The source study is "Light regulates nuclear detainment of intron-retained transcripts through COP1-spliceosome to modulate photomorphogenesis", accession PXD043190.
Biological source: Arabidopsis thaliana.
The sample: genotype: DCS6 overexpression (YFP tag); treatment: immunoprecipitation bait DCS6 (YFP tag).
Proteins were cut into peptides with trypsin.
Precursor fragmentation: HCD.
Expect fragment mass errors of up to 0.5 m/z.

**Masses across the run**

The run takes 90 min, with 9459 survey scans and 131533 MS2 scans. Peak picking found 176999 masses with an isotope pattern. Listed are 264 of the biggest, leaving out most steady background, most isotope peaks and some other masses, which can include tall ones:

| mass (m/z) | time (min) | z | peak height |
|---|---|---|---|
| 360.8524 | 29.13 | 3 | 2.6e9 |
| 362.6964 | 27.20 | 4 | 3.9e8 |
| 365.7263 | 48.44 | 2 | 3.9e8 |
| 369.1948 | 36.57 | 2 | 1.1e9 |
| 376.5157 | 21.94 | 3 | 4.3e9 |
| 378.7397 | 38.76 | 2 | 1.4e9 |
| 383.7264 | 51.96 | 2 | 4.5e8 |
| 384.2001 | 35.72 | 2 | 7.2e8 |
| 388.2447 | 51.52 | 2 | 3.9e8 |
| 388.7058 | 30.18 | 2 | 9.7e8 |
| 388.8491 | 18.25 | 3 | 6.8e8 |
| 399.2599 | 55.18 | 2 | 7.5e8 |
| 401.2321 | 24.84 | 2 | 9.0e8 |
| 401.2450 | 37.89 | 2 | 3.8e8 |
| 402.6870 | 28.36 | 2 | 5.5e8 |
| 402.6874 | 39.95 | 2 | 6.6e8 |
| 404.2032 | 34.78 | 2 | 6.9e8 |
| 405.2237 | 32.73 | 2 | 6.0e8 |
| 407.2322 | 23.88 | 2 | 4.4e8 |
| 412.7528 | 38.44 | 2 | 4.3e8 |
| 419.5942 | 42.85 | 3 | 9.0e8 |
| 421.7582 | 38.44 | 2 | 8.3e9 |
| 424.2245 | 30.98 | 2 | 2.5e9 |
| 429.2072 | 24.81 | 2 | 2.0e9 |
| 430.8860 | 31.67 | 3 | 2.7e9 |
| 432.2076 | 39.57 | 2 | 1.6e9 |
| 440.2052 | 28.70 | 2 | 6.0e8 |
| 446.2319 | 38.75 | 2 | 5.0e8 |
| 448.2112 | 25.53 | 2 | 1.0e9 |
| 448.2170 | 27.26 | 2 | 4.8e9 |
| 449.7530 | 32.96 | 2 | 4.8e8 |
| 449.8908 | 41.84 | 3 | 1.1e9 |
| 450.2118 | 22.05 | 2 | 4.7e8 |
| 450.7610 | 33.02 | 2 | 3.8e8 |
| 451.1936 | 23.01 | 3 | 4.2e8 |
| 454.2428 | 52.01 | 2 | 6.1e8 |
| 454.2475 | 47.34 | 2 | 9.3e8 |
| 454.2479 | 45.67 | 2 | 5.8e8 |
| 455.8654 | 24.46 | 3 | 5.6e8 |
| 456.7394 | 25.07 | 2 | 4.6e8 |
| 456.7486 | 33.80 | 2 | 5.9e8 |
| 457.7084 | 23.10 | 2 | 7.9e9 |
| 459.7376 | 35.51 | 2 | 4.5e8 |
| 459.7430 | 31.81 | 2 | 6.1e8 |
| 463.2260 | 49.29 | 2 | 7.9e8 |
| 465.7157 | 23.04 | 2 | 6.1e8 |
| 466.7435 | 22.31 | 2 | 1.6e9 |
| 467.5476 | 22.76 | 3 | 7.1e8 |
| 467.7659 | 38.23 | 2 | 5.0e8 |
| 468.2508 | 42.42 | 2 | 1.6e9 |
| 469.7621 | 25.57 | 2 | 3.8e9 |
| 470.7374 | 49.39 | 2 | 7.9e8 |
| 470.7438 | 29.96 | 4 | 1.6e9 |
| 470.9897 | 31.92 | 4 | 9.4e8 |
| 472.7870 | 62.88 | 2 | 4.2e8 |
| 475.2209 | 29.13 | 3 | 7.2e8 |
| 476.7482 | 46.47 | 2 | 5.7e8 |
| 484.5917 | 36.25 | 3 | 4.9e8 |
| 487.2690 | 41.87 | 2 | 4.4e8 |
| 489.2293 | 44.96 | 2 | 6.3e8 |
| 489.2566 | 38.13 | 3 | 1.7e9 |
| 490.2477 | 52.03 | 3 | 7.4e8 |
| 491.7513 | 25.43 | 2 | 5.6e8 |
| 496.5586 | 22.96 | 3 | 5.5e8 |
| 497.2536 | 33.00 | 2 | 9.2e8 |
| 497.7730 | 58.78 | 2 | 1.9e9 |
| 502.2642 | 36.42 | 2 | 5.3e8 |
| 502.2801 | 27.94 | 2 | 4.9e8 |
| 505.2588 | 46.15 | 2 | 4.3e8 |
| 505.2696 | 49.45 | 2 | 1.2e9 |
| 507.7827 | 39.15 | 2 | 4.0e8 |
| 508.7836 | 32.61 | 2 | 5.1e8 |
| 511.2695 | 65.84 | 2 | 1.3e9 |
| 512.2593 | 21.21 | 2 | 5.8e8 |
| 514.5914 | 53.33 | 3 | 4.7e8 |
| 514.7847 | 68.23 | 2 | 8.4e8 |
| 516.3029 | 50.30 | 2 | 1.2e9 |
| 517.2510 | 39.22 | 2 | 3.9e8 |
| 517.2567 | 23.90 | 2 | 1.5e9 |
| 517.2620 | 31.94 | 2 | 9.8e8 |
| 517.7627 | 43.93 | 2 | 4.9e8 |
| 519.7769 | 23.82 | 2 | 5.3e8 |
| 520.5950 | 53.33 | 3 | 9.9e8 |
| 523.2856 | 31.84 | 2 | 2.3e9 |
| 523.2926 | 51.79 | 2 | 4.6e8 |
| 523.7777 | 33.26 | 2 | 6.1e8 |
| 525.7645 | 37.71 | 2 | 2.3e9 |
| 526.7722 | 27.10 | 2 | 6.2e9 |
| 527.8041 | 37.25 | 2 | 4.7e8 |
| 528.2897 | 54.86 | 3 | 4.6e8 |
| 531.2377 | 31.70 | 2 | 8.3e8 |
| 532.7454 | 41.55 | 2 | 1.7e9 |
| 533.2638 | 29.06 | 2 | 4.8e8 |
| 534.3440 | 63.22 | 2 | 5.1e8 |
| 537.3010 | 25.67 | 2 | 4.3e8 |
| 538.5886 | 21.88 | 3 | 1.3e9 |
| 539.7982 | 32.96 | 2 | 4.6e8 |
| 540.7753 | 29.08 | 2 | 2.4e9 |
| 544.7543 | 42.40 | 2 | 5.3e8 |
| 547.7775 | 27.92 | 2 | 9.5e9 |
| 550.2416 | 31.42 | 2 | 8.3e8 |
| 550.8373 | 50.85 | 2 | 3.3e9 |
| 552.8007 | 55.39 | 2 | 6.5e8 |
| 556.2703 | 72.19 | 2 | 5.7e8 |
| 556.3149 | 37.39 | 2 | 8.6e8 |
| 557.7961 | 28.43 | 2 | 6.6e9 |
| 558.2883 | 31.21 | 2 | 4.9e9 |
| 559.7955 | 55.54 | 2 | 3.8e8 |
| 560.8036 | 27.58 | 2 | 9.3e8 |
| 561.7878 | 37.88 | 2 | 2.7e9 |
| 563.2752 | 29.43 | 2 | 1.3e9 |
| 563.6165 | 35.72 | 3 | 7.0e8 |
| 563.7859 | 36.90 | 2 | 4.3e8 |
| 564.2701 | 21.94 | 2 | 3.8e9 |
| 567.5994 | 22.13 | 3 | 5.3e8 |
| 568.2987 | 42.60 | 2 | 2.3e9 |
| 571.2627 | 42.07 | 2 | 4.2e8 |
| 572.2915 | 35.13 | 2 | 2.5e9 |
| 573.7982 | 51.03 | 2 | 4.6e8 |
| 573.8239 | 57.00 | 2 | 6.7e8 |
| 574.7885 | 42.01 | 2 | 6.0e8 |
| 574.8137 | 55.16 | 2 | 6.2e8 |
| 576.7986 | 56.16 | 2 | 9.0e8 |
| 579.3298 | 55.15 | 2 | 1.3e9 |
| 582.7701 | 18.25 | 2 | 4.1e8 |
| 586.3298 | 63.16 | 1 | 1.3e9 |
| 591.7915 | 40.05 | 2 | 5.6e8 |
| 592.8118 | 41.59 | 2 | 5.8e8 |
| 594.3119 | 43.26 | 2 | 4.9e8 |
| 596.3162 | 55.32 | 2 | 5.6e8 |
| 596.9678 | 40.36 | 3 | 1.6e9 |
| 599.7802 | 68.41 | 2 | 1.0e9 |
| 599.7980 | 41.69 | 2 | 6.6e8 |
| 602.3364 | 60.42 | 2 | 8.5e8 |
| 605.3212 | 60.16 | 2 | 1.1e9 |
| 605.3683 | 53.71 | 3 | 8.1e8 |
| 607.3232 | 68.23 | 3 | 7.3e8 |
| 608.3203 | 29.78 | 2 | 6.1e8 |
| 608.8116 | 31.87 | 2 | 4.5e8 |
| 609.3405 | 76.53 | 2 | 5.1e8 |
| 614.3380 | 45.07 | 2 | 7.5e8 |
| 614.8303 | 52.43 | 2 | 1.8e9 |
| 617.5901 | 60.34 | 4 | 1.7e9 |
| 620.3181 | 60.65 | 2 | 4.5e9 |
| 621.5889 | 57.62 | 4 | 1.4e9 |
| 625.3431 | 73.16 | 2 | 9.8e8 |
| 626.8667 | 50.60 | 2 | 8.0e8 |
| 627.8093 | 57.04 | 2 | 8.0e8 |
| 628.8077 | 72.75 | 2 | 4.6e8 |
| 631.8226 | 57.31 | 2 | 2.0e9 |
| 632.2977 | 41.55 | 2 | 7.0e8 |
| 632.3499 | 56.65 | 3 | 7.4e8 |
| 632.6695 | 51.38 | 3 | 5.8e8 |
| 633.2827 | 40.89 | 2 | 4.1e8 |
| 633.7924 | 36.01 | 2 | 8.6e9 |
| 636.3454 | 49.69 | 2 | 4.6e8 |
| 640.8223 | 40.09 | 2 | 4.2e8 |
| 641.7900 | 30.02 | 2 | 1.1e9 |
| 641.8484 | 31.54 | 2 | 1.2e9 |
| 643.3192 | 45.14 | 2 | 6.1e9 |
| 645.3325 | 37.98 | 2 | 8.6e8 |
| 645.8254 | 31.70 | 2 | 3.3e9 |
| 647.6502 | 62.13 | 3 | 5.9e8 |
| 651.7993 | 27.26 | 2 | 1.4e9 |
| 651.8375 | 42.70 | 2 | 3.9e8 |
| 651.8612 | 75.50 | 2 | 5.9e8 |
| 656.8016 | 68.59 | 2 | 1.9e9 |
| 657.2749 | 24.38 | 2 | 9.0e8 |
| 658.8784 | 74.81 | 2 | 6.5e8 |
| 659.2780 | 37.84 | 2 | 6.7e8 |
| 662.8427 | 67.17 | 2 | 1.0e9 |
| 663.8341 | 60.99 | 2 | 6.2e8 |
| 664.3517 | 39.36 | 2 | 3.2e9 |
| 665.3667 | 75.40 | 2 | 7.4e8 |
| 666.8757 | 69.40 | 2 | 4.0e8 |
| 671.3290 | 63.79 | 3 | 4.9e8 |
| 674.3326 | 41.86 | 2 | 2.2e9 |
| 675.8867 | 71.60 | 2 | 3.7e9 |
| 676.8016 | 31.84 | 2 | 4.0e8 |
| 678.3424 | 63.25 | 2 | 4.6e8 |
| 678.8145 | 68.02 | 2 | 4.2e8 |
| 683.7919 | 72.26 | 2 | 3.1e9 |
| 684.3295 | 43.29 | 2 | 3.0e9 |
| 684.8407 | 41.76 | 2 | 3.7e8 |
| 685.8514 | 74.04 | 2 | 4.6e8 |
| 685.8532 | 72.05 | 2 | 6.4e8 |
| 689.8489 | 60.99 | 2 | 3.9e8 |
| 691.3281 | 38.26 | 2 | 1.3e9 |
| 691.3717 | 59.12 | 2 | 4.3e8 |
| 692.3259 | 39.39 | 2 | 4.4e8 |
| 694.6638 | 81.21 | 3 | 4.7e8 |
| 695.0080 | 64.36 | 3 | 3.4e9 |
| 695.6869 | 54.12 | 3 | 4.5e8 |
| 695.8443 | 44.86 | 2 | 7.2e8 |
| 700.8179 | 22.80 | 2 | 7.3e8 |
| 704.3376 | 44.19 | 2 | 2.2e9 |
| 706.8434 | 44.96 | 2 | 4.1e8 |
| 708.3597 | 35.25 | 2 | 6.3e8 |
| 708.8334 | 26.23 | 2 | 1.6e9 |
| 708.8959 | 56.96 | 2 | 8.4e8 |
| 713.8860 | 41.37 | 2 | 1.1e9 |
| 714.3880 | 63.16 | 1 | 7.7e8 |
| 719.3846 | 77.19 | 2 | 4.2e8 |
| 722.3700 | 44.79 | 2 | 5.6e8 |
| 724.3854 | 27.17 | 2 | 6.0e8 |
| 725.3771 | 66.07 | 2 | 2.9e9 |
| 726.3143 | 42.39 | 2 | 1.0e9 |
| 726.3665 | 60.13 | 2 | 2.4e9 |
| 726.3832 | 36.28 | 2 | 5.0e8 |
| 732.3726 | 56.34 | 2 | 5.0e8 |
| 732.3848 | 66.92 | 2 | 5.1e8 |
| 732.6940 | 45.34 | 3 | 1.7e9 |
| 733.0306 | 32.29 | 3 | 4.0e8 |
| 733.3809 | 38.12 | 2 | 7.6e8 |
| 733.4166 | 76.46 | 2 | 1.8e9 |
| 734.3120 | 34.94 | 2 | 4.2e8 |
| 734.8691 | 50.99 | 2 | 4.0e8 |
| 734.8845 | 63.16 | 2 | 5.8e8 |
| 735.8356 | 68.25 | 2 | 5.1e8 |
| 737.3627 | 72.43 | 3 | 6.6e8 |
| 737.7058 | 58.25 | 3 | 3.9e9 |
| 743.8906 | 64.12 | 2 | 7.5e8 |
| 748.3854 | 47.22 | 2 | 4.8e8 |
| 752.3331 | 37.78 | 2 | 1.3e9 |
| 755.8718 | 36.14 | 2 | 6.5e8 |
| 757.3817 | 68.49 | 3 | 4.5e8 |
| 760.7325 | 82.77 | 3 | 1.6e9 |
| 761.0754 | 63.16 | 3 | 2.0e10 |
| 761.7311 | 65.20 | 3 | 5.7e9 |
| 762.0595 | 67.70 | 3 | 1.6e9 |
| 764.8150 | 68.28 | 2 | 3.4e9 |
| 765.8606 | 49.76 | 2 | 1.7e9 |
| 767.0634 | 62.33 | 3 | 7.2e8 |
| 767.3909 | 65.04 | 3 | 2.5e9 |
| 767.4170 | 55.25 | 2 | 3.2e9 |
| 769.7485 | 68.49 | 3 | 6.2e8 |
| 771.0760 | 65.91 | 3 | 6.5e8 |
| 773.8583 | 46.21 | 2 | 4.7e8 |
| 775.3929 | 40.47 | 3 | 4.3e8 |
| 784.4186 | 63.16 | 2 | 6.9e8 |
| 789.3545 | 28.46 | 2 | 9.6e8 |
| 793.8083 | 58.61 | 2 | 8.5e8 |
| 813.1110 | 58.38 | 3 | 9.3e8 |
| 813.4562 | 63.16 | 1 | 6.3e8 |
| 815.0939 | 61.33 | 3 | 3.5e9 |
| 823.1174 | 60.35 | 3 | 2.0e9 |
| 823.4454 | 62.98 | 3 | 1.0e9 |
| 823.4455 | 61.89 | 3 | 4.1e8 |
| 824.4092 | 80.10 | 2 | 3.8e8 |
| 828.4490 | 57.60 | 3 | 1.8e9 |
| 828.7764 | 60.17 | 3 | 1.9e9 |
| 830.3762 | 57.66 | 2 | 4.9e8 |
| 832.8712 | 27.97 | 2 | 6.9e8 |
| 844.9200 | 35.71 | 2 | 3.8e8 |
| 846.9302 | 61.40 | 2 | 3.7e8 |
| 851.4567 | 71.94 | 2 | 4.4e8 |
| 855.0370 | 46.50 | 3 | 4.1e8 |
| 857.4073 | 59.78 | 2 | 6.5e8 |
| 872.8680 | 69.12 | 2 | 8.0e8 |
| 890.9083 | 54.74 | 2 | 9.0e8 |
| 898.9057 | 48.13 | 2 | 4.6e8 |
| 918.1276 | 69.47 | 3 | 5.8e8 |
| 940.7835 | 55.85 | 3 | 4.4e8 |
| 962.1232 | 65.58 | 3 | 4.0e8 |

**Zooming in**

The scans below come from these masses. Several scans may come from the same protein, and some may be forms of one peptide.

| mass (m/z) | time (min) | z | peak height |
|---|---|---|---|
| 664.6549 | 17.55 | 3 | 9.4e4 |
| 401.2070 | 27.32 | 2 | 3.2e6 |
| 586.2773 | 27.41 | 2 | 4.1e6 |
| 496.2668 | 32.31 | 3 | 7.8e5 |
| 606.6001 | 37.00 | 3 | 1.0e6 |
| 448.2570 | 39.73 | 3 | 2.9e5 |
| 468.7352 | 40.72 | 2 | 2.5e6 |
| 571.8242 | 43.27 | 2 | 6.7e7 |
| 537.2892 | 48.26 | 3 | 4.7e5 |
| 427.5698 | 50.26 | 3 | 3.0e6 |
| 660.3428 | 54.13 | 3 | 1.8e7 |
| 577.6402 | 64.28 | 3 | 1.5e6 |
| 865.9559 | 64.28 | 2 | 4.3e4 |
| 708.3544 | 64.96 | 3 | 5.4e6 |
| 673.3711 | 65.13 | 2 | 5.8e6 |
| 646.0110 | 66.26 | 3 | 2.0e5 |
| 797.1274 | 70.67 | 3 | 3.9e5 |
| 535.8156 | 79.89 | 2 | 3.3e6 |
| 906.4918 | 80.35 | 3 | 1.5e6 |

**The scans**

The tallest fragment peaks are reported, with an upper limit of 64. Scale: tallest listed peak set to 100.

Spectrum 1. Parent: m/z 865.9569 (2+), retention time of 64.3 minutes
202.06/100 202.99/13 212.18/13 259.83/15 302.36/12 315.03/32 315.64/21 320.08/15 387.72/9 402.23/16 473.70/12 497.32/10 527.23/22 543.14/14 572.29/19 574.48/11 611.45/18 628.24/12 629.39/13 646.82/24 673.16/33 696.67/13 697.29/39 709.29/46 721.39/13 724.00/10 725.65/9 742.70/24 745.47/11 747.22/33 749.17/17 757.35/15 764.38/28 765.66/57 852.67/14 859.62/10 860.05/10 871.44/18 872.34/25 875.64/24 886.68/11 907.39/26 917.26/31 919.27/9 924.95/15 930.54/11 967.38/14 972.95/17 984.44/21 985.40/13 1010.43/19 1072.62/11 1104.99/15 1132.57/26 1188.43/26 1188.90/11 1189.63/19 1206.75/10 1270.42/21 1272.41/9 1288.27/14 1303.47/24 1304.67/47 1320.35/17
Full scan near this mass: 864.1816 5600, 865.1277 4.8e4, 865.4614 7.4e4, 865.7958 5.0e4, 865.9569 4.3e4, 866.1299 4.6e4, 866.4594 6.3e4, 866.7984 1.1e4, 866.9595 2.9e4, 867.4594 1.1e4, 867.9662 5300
Ions assigned:
  628.24 y5
  871.44 y7 +EN
  984.44 y8 +I
  1188.43 y10 +GF
  1303.47 y11 +D
  709.29 y12^2+ +L
  765.66 y13^2+ +L
  202.06 b2 +SN
  315.03 b3 +L
  543.14 b5 +LD
  747.22 b7 +GF
  967.38 y8-17
  572.29 a6
  985.40 y8 isotope
Peptide: SNLLDGFIENRPDLK (prob. 98%)
From: Small ribosomal subunit protein mS86 (rPPR1) (PPR336, Q8LE47)

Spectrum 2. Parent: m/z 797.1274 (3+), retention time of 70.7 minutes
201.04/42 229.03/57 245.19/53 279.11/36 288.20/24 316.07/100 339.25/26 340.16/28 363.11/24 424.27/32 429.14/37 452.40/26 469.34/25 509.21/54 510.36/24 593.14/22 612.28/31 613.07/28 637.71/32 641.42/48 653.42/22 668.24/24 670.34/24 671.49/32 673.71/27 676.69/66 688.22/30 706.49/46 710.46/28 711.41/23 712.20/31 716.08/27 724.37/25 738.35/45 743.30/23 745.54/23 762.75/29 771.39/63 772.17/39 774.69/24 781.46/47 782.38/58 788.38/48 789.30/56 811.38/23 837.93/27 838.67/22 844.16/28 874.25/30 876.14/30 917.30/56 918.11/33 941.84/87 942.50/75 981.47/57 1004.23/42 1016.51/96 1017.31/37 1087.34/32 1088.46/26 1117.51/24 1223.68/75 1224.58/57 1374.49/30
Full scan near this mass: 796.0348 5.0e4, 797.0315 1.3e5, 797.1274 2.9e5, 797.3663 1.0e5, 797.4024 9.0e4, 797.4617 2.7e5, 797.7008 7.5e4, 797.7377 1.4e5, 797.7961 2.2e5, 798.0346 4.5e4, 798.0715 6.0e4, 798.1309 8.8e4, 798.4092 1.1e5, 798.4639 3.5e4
Ions assigned:
  670.34 y6
  771.39 y7 +T
  1223.68 y12
  612.28 y12^2+
  676.69 y13^2+ +K
  781.46 y15^2+ +PL
  837.93 y16^2+ +L
  716.08 y21^3+
  316.07 b3 +DEA
  429.14 b4 +L
  653.42 y6-17
  811.38 b8-17
  279.11 y5^2+ or b5^2+
  724.37 y14-17^2+ or y14-18^2+
  917.30 y18^2+ or b18^2+
  1224.58 y12 isotope
Peptide: DEALQSALPLKPGAQVTLPVTLK (prob. 90%)
From: Trafficking protein particle complex II-specific subunit 120 homolog (TRS120, Q9FY61)

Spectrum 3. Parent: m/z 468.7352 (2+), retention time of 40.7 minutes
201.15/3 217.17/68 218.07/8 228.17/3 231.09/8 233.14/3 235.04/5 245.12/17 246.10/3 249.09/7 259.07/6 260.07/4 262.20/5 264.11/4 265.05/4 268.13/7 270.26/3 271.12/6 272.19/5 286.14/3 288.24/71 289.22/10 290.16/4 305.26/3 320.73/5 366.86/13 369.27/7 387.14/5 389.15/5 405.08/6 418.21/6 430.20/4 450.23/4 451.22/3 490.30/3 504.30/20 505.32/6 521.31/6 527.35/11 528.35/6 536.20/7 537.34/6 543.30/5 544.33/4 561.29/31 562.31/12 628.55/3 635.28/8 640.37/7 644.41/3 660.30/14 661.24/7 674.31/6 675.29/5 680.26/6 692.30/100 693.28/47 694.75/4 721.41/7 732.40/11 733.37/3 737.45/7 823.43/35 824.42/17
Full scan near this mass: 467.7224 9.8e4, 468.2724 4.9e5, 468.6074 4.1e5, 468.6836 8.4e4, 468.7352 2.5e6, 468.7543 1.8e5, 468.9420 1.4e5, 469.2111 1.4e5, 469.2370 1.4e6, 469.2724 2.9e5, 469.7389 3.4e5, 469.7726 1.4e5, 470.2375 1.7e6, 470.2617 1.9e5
Ions assigned:
  288.24 y2 +IR
  504.30 y4 +TD
  561.29 y5 +G
  692.30 y6 +M
  823.43 y7 +M
  245.12 b2 +IM
  543.30 y5-18
  674.31 y6-18
  217.17 a2
  505.32 y4 isotope
  562.31 y5 isotope
  693.28 y6 isotope
  824.42 y7 isotope
Peptide: IMMGTDIR (prob. 99%)
From: Protein PLASTID TRANSCRIPTIONALLY ACTIVE 12, chloroplastic (PTAC12, F4IHY7)

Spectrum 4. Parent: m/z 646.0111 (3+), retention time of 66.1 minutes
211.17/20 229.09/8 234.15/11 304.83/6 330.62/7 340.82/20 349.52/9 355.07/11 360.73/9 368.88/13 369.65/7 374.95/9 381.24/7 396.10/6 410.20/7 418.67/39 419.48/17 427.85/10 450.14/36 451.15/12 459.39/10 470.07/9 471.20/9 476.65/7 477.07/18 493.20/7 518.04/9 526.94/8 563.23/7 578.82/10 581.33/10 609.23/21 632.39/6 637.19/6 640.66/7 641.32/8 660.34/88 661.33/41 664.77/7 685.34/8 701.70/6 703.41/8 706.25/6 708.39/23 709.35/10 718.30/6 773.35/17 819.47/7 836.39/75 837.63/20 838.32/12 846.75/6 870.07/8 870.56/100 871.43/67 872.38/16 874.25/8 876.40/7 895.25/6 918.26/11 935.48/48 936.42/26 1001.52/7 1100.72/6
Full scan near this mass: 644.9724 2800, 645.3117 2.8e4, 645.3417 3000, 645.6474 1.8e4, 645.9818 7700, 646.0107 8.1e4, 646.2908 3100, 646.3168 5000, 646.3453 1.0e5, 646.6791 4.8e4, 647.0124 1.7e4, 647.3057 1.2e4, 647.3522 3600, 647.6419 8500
Ions assigned:
  234.15 y2 +SK
  450.14 y4 +TD
  563.23 y5 +I
  660.34 y6 +P
  330.62 y6^2+
  773.35 y7 +L
  870.56 y8 +P
  1001.52 y9 +M
  1100.72 y10 +V
  229.09 b2 +DI
  609.23 b6
  708.39 b7 +V
  836.39 b8 +Q
  418.67 b8^2+
  935.48 b9 +V
  211.17 b2-18
  819.47 b8-17
  459.39 b9-18^2+
  581.33 a6
  451.15 y4 isotope
  661.33 y6 isotope
  709.35 b7 isotope
  871.43 y8 isotope
  936.42 b9 isotope
Peptide: DIGHSVVQVMPLPITDSK (prob. 99%)
From: ER membrane protein complex subunit 1 (AT9943_LOCUS18901, A0A7G2FBW7)

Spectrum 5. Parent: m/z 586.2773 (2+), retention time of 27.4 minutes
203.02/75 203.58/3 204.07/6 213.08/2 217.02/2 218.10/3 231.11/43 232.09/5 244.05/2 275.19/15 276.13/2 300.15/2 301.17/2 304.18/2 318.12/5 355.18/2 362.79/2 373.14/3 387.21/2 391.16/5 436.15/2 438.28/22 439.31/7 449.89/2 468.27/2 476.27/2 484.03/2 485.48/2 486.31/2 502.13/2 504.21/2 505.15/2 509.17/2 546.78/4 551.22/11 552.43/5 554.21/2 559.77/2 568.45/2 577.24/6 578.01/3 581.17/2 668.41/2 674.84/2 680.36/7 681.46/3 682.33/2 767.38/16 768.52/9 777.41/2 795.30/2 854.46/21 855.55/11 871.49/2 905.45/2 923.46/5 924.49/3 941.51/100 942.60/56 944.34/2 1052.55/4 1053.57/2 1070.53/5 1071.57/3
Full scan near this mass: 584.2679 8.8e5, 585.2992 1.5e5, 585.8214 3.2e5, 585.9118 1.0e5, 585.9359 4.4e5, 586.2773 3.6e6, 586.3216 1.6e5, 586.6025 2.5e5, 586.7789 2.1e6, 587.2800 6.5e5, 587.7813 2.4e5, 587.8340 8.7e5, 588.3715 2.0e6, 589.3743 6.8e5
Ions assigned:
  218.10 y2 +AK
  275.19 y3 +G
  438.28 y4 +Y
  551.22 y5 +I
  680.36 y6 +E
  767.38 y7 +S
  854.46 y8 +S
  941.51 y9 +S
  1070.53 y10 +E
  231.11 b2 +TE
  318.12 b3 +S
  923.46 y9-18
  1052.55 y10-18
  213.08 b2-18
  300.15 b3-18
  387.21 b4-18
  203.02 a2
  439.31 y4 isotope
  681.46 y6 isotope
  768.52 y7 isotope
  855.55 y8 isotope
  942.60 y9 isotope
  1071.57 y10 isotope
Peptide: TESSSEIYGAK (prob. 99%)
From: At5g18460 (At5g18460, Q8LFH3)

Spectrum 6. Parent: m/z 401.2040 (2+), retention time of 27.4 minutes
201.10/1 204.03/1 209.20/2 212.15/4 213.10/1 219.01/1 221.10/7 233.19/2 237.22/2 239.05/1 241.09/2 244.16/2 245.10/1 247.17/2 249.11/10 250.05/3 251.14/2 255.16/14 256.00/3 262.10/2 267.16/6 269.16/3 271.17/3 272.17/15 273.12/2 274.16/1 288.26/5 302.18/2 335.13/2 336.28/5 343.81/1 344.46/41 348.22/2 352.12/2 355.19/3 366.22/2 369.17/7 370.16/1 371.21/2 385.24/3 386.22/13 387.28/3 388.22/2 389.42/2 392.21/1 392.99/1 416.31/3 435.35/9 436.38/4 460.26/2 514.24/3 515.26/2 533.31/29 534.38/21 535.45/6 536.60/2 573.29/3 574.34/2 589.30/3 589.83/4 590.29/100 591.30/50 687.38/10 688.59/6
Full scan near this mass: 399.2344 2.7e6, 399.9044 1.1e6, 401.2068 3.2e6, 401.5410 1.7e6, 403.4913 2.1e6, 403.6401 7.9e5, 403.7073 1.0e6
Ions assigned:
  272.17 y2 +PR
  386.22 y3 +N
  533.31 y4 +F
  267.16 y4^2+
  590.29 y5 +G
  687.38 y6 +P
  344.46 y6^2+
  212.15 b3 +GGP
  269.16 b4 +G
  416.31 b5 +F
  255.16 y2-17
  369.17 y3-17
  573.29 y5-17
  370.16 y3-17 isotope
  387.28 y3 isotope
  591.30 y5 isotope
Peptide: GGPGFNPR (prob. 99%)
From: At5g18460 (At5g18460, Q8LFH3)

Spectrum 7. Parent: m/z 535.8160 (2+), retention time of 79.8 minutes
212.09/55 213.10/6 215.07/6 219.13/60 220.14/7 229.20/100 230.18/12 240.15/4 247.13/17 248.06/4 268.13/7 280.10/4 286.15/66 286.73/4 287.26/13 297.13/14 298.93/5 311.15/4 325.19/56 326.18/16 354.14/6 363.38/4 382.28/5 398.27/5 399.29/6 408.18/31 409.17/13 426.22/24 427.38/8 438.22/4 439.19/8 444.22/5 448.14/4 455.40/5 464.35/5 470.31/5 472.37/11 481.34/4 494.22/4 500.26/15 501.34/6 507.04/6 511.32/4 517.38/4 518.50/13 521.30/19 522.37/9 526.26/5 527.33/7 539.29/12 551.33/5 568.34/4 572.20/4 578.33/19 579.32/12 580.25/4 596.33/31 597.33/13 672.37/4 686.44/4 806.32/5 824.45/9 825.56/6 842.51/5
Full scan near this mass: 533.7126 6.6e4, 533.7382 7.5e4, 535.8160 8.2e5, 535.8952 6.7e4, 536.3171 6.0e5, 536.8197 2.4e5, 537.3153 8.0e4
Ions assigned:
  229.20 y2 +PL
  286.15 y3 +G
  399.29 y4 +I
  500.26 y5 +T
  247.13 b2 +FV
  672.37 b6
  842.51 b8 +IG
  268.13 y3-18
  219.13 a2
  824.45 y8 or b8-18
  501.34 y5 isotope
Peptide: FVPNITIGPL (prob. 99%)
From: Ribulose-5-phosphate-3-epimerase, chloroplastic (RPE, Q9SAU2)

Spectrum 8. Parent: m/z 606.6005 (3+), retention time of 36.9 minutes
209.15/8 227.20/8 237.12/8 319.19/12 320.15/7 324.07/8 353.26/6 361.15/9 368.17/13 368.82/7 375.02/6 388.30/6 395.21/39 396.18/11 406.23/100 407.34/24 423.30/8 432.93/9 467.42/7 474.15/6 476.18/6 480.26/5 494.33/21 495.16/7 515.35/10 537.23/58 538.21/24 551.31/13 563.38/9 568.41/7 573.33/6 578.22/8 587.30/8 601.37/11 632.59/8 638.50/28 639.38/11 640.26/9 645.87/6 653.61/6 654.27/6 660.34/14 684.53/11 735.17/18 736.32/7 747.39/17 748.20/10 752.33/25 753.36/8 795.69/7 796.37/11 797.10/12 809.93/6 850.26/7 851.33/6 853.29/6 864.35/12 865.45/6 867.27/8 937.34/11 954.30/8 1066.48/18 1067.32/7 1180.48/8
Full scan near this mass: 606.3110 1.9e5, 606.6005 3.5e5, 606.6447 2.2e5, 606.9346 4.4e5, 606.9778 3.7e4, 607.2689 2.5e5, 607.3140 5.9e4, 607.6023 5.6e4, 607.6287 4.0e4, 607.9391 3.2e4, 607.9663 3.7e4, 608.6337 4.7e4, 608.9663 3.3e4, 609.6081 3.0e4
Ions assigned:
  319.19 y3 +SGR
  406.23 y4 +S
  537.23 y5 +M
  752.33 y7 +NT
  867.27 y8 +D
  954.30 y9 +S
  395.21 b3 +AWH
  494.33 b4 +V
  551.31 b5 +G
  864.35 b8 +PTD
  432.93 b8^2+
  1066.48 b10 +SD
  1180.48 b11 +N
  388.30 y4-18
  937.34 y9-17
  467.42 b9-18^2+
  396.18 b3 isotope
  407.34 y4 isotope
  495.16 b4 isotope
  538.21 y5 isotope
  753.36 y7 isotope
  865.45 b8 isotope
  1067.32 b10 isotope
Peptide: AWHVGPTDSDNTMSSGR (prob. 99%)
From: Trafficking protein particle complex II-specific subunit 120 homolog (TRS120, Q9FY61)

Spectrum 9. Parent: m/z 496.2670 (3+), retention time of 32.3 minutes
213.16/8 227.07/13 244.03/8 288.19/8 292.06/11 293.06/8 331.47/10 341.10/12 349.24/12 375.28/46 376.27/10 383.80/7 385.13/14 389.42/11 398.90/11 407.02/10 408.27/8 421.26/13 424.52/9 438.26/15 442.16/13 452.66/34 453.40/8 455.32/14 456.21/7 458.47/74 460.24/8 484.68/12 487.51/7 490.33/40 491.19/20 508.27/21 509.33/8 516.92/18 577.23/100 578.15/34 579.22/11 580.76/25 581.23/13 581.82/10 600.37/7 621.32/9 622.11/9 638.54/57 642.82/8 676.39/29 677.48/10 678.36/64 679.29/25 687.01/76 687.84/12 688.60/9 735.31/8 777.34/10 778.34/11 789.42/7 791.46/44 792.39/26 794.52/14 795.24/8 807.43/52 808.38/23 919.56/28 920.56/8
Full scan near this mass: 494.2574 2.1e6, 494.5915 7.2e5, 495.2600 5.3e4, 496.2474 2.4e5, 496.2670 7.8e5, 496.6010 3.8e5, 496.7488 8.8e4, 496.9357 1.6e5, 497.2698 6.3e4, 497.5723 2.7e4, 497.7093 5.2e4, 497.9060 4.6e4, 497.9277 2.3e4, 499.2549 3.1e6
Ions assigned:
  288.19 y2 +IR
  375.28 y3 +S
  490.33 y4 +D
  577.23 y5 +S
  676.39 y6 +V
  791.46 y7 +D
  919.56 y8 +K
  460.24 y8^2+
  516.92 y9^2+ +L
  581.23 y10^2+ +K
  638.54 y11^2+ +D
  687.01 y12^2+ +P
  458.47 y12^3+
  455.32 b4
  600.37 b11^2+
  376.27 y3 isotope
  578.15 y5 isotope
  677.48 y6 isotope
  792.39 y7 isotope
  920.56 y8 isotope
Peptide: NPDKLKDVSDSIR (prob. 99%)
From: Very-long-chain 3-oxoacyl-CoA reductase 1 (KCR1, Q8L9C4)

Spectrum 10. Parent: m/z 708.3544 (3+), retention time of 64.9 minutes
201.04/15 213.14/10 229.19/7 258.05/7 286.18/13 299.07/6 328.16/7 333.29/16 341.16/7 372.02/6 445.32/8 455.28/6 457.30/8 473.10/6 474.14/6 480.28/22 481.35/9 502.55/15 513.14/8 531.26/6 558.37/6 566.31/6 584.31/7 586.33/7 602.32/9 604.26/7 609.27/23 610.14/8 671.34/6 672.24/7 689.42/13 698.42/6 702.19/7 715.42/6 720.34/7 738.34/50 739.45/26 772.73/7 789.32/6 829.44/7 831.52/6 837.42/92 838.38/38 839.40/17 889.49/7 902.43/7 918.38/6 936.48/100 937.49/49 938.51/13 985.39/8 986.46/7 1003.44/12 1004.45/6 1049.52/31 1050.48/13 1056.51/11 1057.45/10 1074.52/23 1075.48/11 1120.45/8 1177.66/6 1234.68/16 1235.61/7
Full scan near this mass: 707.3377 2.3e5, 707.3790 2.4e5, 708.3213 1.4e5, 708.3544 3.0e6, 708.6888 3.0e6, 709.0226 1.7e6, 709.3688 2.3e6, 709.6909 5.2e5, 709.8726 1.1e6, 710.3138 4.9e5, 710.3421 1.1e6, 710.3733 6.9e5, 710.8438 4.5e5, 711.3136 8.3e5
Ions assigned:
  333.29 y3 +GEK
  480.28 y4 +F
  609.27 y5 +E
  738.34 y6 +E
  837.42 y7 +V
  936.48 y8 +V
  1049.52 y9 +I
  1120.45 y10 +A
  1177.66 y11 +G
  1234.68 y12 +G
  286.18 b3 +TAL
  531.26 b6 +SSA
  602.32 b7 +A
  689.42 b8 +S
  889.49 b10 +AE
  1003.44 b12 +GG
  502.55 b12^2+
  1074.52 b13 +A
  720.34 y6-18
  584.31 b7-18
  671.34 b8-18
  1056.51 b13-18
  481.35 y4 isotope
  610.14 y5 isotope
  739.45 y6 isotope
  838.38 y7 isotope
  937.49 y8 isotope
  1004.45 b12 isotope
  1050.48 y9 isotope
  1075.48 b13 isotope
  1235.61 y12 isotope
Peptide: TALSSAASAEGGAIVVEEFGEK (prob. 99%)
From: Large ribosomal subunit protein uL4c (RPL4, O50061)

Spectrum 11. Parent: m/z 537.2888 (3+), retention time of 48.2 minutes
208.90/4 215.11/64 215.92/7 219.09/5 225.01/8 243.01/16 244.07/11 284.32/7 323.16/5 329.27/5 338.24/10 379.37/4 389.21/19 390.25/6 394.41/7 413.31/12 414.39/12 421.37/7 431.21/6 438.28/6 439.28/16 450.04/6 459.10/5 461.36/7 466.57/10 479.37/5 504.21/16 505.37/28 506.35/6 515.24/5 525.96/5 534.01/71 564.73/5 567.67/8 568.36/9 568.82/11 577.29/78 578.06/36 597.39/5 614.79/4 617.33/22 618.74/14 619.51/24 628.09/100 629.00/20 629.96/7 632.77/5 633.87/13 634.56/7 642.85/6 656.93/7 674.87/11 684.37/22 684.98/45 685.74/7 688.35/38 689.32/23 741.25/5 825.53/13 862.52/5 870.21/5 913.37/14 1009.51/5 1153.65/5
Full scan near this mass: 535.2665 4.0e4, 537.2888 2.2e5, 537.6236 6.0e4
Ions assigned:
  389.21 y3 +ITR
  504.21 y4 +D
  617.33 y5 +I
  688.35 y6 +A
  825.53 y7 +H
  413.31 y7^2+
  1009.51 y9 +PS
  505.37 y9^2+
  534.01 y10^2+ +G
  1153.65 y11 +S
  577.29 y11^2+
  628.09 y12^2+ +T
  684.37 y13^2+ +L
  243.01 b2 +EL
  568.36 y11-18^2+
  618.74 y12-18^2+
  225.01 b2-18
  338.24 b3-18
  439.28 b4-18
  215.11 a2
  390.25 y3 isotope
Peptide: ELLTSGPSHAIDITR (prob. 99%)
From: Sphingoid long-chain bases kinase 2, mitochondrial (LCKB2, O82359)

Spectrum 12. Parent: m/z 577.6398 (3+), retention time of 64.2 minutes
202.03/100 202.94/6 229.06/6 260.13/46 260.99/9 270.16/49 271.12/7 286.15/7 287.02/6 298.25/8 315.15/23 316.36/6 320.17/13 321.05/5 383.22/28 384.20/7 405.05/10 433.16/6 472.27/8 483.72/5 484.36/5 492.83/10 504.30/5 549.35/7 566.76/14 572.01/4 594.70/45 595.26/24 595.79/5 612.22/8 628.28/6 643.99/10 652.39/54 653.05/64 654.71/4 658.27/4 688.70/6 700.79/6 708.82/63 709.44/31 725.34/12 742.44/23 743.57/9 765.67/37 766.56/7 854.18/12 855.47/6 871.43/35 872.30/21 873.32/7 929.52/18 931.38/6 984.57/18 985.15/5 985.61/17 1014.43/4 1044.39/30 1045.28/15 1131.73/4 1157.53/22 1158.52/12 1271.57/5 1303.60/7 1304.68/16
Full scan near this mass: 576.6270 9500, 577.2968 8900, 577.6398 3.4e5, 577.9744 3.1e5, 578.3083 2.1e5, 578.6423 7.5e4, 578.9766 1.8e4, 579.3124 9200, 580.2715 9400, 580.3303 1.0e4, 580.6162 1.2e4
Same neutral mass as scan 1, at another charge and at about the same time. Recurring here: that scan's b2, b3, y5, y7, y8, y11, y12^2+ and y13^2+.
Ions assigned:
  260.13 y2 +LK
  472.27 y4 +PD
  628.28 y5 +R
  742.44 y6 +N
  871.43 y7 +E
  984.57 y8 +I
  492.83 y8^2+
  1131.73 y9 +F
  566.76 y9^2+
  594.70 y10^2+ +G
  1303.60 y11 +D
  652.39 y11^2+
  708.82 y12^2+ +L
  765.67 y13^2+ +L
  202.03 b2 +SN
  315.15 b3 +L
  725.34 y6-17
  483.72 y8-18^2+
  743.57 y6 isotope
  872.30 y7 isotope
Peptide: SNLLDGFIENRPDLK (prob. 99%)
From: Small ribosomal subunit protein mS86 (rPPR1) (PPR336, Q8LE47)

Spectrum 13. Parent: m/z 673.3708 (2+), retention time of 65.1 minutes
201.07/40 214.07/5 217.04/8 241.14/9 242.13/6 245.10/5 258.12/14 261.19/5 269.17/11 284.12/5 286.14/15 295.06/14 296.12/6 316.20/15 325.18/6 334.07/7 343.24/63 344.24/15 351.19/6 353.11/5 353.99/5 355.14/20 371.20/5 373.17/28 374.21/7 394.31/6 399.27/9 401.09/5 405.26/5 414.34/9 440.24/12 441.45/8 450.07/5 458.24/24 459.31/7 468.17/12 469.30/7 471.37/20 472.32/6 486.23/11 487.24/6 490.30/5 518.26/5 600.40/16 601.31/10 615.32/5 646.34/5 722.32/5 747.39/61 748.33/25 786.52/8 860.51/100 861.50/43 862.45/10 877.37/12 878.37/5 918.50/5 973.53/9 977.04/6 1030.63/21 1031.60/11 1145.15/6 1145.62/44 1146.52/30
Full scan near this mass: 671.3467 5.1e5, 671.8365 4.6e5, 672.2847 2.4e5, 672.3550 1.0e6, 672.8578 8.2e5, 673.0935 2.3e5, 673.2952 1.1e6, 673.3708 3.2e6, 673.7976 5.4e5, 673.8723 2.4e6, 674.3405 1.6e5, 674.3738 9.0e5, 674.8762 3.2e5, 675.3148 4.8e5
Ions assigned:
  343.24 y3 +PVK
  414.34 y4 +A
  471.37 y5 +G
  600.40 y6 +E
  747.39 y7 +F
  860.51 y8 +I
  973.53 y9 +I
  1030.63 y10 +G
  1145.62 y11 +D
  201.07 b2 +SL
  316.20 b3 +D
  373.17 b4 +G
  486.23 b5 +I
  325.18 y3-18
  355.14 b4-18
  468.17 b5-18
  458.24 a5
  472.32 y5 isotope
  748.33 y7 isotope
  861.50 y8 isotope
  1031.60 y10 isotope
  1146.52 y11 isotope
Peptide: SLDGIIFEGAPVK (prob. 99%)
From: Splicing factor U2af large subunit A (U2AF65A, O23212)

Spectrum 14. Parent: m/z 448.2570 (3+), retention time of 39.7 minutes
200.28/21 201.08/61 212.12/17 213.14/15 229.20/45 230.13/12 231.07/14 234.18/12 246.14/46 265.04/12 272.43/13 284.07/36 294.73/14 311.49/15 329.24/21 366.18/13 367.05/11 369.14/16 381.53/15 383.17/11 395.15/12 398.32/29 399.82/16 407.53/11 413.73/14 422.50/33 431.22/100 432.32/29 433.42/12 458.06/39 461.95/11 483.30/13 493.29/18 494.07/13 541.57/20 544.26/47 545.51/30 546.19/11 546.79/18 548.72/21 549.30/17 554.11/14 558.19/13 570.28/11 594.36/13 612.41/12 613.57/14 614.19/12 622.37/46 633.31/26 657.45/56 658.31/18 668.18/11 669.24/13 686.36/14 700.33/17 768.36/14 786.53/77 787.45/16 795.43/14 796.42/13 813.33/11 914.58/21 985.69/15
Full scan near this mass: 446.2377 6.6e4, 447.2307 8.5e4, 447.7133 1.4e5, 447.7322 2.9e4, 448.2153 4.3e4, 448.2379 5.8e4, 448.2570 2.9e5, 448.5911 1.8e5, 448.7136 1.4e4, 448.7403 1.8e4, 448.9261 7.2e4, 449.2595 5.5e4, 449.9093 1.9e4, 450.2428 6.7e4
Ions assigned:
  246.14 y2 +VK
  431.22 y4 +GQ
  544.26 y5 +I
  657.45 y6 +L
  786.53 y7 +E
  914.58 y8 +K
  458.06 y8^2+
  985.69 y9 +A
  493.29 y9^2+
  622.37 y11^2+ +EE
  229.20 b2 +VE
  686.36 b6
  201.08 a2
  329.24 y6^2+ or y9^3+
  432.32 y4 isotope
  658.31 y6 isotope
  787.45 y7 isotope
Peptide: VEEAKELIGQVK (prob. 99%)
From: Small ribosomal subunit protein mS86 (rPPR1) (PPR336, Q8LE47)

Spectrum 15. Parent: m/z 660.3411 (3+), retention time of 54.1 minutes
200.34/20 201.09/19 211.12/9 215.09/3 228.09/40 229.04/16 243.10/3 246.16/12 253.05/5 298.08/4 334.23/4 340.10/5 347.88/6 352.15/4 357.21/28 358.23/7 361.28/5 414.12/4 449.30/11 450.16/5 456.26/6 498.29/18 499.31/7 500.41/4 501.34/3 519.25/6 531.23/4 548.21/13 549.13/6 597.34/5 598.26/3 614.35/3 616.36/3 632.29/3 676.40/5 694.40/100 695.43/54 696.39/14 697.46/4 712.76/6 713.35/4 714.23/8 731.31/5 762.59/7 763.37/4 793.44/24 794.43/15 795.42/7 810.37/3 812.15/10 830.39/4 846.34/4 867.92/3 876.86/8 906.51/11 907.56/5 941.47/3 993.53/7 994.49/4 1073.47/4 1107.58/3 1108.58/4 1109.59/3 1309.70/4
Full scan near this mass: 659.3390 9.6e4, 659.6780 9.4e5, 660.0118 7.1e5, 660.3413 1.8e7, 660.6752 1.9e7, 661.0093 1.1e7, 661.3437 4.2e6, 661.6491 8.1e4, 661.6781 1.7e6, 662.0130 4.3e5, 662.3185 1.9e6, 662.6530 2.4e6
Ions assigned:
  246.16 y2 +VK
  361.28 y3 +D
  498.29 y4 +H
  597.34 y5 +V
  694.40 y6 +P
  793.44 y7 +V
  906.51 y8 +L
  993.53 y9 +S
  1107.58 y10 +N
  1309.70 y12 +SD
  712.76 y13^2+ +D
  762.59 y14^2+ +V
  812.15 y15^2+ +V
  228.09 b2 +NL
  357.21 b3 +E
  456.26 b4 +V
  1073.47 b10
  676.40 y6-18
  211.12 b2-17
  340.10 b3-17
  358.23 b3 isotope
  499.31 y4 isotope
  695.43 y6 isotope
  794.43 y7 isotope
  907.56 y8 isotope
  994.49 y9 isotope
Peptide: NLEVVDSDNSLVPVHDVK (prob. 99%)
From: At5g18460 (At5g18460, Q8LFH3)

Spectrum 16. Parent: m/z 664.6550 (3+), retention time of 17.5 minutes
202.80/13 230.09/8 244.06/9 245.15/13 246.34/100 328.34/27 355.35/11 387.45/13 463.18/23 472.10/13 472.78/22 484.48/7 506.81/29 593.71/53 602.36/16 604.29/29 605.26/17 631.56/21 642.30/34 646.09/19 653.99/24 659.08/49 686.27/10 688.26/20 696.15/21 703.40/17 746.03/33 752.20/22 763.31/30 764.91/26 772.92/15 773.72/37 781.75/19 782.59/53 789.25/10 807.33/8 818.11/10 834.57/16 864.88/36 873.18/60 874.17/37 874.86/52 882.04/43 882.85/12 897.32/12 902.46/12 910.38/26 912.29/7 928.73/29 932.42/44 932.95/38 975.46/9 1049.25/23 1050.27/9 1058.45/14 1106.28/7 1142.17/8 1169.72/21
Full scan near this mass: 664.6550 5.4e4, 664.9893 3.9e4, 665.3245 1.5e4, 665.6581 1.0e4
Ions assigned:
  246.34 y2 +VK
  653.99 y11^2+
  781.75 y14^2+ +AAN
  882.04 y16^2+ +EA
  932.42 y17^2+ +T
  230.09 b2 +KT
  686.27 b7
  472.10 b9^2+ +KE
  593.71 b11^2+ +NE
  688.26 y6-17
  484.48 b5-17
  807.33 b15-18^2+
  864.88 b16-18^2+
  772.92 b14^2+ or y14-18^2+
  659.08 p-18^3+
Peptide: KTEAAANKENETQESDVK (prob. 90%)
From: hypothetical protein (AT9943_LOCUS1325, A0A7G2DUV9)

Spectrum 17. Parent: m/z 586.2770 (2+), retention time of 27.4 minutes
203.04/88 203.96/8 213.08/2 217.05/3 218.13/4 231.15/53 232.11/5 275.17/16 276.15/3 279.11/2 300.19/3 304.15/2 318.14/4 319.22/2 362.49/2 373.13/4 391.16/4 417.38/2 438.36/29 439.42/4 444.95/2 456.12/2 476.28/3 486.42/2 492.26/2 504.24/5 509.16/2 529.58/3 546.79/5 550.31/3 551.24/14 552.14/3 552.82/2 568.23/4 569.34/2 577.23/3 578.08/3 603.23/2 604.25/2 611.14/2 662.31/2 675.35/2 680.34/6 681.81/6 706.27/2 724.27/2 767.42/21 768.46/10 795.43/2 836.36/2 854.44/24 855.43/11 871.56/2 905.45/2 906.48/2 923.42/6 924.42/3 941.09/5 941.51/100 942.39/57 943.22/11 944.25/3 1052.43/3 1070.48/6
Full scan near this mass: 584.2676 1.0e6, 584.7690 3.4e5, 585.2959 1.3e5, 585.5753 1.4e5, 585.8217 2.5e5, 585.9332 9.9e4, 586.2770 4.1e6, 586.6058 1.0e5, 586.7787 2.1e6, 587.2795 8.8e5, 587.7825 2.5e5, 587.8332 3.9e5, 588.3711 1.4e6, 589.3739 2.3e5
The same precursor as scan 5 and at about the same time. The peaks in common include that scan's y3, y4, y5, y6, y7, y8, y9 and y10.
Ions assigned:
  218.13 y2 +AK
  275.17 y3 +G
  438.36 y4 +Y
  551.24 y5 +I
  680.34 y6 +E
  767.42 y7 +S
  854.44 y8 +S
  941.51 y9 +S
  1070.48 y10 +E
  231.15 b2 +TE
  318.14 b3 +S
  662.31 y6-18
  923.42 y9-18
  1052.43 y10-18
  213.08 b2-18
  300.19 b3-18
  603.23 b6-18
  203.04 a2
  577.23 p-18^2+
  439.42 y4 isotope
  552.14 y5 isotope
  768.46 y7 isotope
  855.43 y8 isotope
  942.39 y9 isotope
Peptide: TESSSEIYGAK (prob. 99%)
From: At5g18460 (At5g18460, Q8LFH3)

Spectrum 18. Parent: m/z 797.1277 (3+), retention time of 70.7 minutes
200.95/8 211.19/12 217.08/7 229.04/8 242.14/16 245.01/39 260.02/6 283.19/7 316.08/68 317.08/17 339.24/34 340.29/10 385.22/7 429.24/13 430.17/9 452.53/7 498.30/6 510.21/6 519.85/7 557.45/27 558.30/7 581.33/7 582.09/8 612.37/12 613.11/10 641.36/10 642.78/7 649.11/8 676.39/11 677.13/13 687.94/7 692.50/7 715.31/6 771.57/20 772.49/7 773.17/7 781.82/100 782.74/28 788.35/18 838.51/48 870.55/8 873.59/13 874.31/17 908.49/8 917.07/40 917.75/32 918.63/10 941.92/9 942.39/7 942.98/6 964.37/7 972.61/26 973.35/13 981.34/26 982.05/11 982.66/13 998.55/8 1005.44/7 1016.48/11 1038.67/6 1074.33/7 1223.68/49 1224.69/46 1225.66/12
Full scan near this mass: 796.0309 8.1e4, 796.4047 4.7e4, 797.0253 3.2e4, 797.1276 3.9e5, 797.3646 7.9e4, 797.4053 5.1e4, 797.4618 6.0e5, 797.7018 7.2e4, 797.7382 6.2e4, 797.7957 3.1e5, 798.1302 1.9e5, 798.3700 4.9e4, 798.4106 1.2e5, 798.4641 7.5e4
Same precursor as scan 2 and at about the same time. The peaks in common include scan 2's b3, b4, y7, y12, y12^2+, y13^2+ and y15^2+.
Ions assigned:
  557.45 y5
  771.57 y7 +TL
  870.55 y8 +V
  998.55 y9 +Q
  1223.68 y12 +PGA
  612.37 y12^2+
  676.39 y13^2+ +K
  781.82 y15^2+ +PL
  838.51 y16^2+ +L
  873.59 y17^2+ +A
  981.34 y19^2+ +QS
  245.01 b2 +DE
  316.08 b3 +A
  429.24 b4 +L
  715.31 b7 +QSA
  1038.67 b10 +LPL
  242.14 y2-18
  217.08 a2
  917.07 y18^2+ or b18^2+
  558.30 y5 isotope
  772.49 y7 isotope
  1224.69 y12 isotope
Peptide: DEALQSALPLKPGAQVTLPVTLK (prob. 99%)
From: Trafficking protein particle complex II-specific subunit 120 homolog (TRS120, Q9FY61)

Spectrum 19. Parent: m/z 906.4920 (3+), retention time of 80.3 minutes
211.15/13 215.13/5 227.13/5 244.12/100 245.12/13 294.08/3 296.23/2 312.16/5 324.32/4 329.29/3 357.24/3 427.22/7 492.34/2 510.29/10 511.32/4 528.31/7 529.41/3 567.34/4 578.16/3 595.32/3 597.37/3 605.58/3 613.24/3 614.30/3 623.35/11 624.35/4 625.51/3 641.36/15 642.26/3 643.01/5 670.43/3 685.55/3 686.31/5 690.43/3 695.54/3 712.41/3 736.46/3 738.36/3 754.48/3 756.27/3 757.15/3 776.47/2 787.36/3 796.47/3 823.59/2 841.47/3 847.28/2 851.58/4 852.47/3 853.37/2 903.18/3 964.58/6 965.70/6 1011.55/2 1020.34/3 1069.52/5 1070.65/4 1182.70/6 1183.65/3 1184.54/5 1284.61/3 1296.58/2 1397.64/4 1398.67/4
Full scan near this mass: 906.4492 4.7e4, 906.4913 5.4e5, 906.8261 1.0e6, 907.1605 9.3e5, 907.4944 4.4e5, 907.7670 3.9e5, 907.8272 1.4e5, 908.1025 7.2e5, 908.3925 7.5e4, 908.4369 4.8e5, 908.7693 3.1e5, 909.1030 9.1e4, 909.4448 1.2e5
Ions assigned:
  244.12 y2 +PQ
  357.24 y3 +I
  567.34 y5 +PI
  215.13 b2 +TL
  329.29 b3 +N
  641.36 b6 +PSQ
  712.41 b7 +A
  841.47 b8 +E
  1284.61 b12
  643.01 b12^2+
  1397.64 b13 +I
  227.13 y2-17
  312.16 b3-17
  623.35 b6-18
  642.26 b6 isotope
Peptide: TLNPSQAEKEEGIIPLTDTLPIIPQ (prob. 99%)
From: ER membrane protein complex subunit 1 (AT9943_LOCUS18901, A0A7G2FBW7)

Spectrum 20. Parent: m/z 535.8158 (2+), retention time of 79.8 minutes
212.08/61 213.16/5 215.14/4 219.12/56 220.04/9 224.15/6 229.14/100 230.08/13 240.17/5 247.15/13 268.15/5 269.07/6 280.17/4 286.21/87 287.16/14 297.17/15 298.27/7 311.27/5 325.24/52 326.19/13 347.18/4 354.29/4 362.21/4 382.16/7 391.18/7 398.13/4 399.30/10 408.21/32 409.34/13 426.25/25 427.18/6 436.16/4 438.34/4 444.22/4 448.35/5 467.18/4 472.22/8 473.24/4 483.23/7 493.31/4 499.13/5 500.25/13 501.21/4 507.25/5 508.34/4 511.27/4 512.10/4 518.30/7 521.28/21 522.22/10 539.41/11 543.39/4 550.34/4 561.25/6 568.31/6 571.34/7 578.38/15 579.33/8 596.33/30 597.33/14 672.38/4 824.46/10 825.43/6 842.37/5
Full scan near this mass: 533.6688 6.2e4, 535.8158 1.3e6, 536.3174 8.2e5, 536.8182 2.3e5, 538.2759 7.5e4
The same precursor as scan 7 and at about the same time. Recurring here: scan 7's b2, b6, y2, y3, y4 and y5.
Ions assigned:
  229.14 y2 +PL
  286.21 y3 +G
  399.30 y4 +I
  500.25 y5 +T
  824.46 y8 +PNI
  247.15 b2 +FV
  571.34 b5 +PNI
  672.38 b6 +T
  268.15 y3-18
  219.12 a2
  501.21 y5 isotope
Peptide: FVPNITIGPL (prob. 99%)
From: Ribulose-5-phosphate-3-epimerase, chloroplastic (RPE, Q9SAU2)

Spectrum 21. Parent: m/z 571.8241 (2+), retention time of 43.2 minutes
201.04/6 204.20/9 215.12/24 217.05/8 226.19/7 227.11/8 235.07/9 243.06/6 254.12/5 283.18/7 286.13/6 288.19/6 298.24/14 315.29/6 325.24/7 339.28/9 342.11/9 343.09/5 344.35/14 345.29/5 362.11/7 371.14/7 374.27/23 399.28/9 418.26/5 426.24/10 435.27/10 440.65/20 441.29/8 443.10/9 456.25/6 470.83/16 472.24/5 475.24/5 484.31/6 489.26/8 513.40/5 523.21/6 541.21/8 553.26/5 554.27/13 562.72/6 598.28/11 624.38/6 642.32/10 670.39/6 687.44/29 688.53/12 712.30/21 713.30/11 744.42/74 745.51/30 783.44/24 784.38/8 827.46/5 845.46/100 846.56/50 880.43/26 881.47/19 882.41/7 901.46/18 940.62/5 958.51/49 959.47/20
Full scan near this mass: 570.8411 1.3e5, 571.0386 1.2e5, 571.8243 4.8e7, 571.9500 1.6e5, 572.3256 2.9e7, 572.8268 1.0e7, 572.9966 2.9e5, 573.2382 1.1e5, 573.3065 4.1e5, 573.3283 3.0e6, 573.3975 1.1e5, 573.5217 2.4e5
Ions assigned:
  204.20 y2 +GK
  374.27 y4 +GI
  489.26 y5 +D
  687.44 y7 +PT
  344.35 y7^2+
  744.42 y8 +G
  845.46 y9 +T
  958.51 y10 +I
  298.24 b3 +AII
  399.28 b4 +T
  456.25 b5 +G
  553.26 b6 +P
  472.24 y5-17
  670.39 y7-17
  827.46 y9-18
  940.62 y10-18
  688.53 y7 isotope
  745.51 y8 isotope
  846.56 y9 isotope
  959.47 y10 isotope
Peptide: AIITGPTDGIGK (prob. 99%)
From: Very-long-chain 3-oxoacyl-CoA reductase 1 (KCR1, Q8L9C4)

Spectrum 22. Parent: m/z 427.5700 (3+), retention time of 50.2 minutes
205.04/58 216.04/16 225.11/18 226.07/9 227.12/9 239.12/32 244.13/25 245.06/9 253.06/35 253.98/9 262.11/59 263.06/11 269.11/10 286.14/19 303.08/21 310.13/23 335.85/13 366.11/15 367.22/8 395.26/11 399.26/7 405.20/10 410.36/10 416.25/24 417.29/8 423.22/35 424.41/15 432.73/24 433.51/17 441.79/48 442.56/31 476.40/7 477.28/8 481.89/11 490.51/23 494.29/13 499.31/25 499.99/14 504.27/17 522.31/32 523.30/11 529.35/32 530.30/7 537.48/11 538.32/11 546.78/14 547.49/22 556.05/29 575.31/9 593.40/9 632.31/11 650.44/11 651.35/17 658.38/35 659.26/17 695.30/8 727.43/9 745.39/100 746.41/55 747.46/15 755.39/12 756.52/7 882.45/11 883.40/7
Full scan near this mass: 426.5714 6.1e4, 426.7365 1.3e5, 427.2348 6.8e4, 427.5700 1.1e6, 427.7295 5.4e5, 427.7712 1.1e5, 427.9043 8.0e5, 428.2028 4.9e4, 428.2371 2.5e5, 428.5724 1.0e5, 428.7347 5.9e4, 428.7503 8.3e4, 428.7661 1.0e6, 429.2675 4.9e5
Ions assigned:
  303.08 y2 +QR
  416.25 y3 +L
  529.35 y4 +L
  658.38 y5 +E
  745.39 y6 +S
  882.45 y7 +H
  441.79 y7^2+
  499.31 y8^2+ +D
  556.05 y9^2+ +L
  269.11 b5^2+
  286.14 y2-17
  417.29 y3 isotope
  530.30 y4 isotope
  659.26 y5 isotope
  746.41 y6 isotope
  883.40 y7 isotope
Peptide: GLLDHSELLQR (prob. 99%)
From: 3-dehydroquinate synthase, chloroplastic (DHQS, Q8VYV7)

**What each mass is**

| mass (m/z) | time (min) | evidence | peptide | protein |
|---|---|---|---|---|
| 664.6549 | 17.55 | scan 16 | KTEAAANKENETQESDVK | hypothetical protein (A0A7G2DUV9) |
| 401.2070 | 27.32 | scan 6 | GGPGFNPR | At5g18460 (Q8LFH3) |
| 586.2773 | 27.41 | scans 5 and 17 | TESSSEIYGAK | At5g18460 (Q8LFH3) |
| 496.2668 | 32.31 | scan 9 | NPDKLKDVSDSIR | KCR1 |
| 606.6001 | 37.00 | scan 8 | AWHVGPTDSDNTMSSGR | TRS120 |
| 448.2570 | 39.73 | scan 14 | VEEAKELIGQVK | PPR336 |
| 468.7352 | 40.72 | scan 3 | IMMGTDIR | PTAC12 |
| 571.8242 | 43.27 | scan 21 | AIITGPTDGIGK | KCR1 |
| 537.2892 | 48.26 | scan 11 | ELLTSGPSHAIDITR | LCKB2 |
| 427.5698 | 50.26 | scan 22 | GLLDHSELLQR | DHQS |
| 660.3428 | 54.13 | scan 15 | NLEVVDSDNSLVPVHDVK | At5g18460 (Q8LFH3) |
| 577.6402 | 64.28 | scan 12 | SNLLDGFIENRPDLK | PPR336 |
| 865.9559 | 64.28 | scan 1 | SNLLDGFIENRPDLK | PPR336 |
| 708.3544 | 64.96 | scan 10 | TALSSAASAEGGAIVVEEFGEK | RPL4 |
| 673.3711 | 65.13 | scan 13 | SLDGIIFEGAPVK | U2AF65A |
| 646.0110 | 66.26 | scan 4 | DIGHSVVQVMPLPITDSK | ER membrane protein complex subunit 1 (A0A7G2FBW7) |
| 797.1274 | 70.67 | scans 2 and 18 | DEALQSALPLKPGAQVTLPVTLK | TRS120 |
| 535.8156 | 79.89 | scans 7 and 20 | FVPNITIGPL | RPE |
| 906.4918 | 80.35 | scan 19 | TLNPSQAEKEEGIIPLTDTLPIIPQ | ER membrane protein complex subunit 1 (A0A7G2FBW7) |

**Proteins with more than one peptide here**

- Scans 1, 12 and 14: 2 peptides of Small ribosomal subunit protein mS86 (rPPR1) (PPR336, Q8LE47). These scans cover residues 100-114 and 378-389 of its 408 residues.
- Scans 2, 8 and 18: 2 peptides of Trafficking protein particle complex II-specific subunit 120 homolog (TRS120, Q9FY61). These scans cover residues 749-788 of its 1186 residues.
- Scans 4 and 19: 2 peptides of ER membrane protein complex subunit 1 (AT9943_LOCUS18901, A0A7G2FBW7). These scans cover residues 1129-1146 and 1423-1447 of its 1533 residues.
- Scans 5, 6, 15 and 17: 3 peptides of At5g18460 (At5g18460, Q8LFH3). These scans cover residues 187-197, 378-395 and 421-428 of its 430 residues.
- Scans 9 and 21: 2 peptides of Very-long-chain 3-oxoacyl-CoA reductase 1 (KCR1, Q8L9C4). These scans cover residues 54-65 and 84-96 of its 318 residues.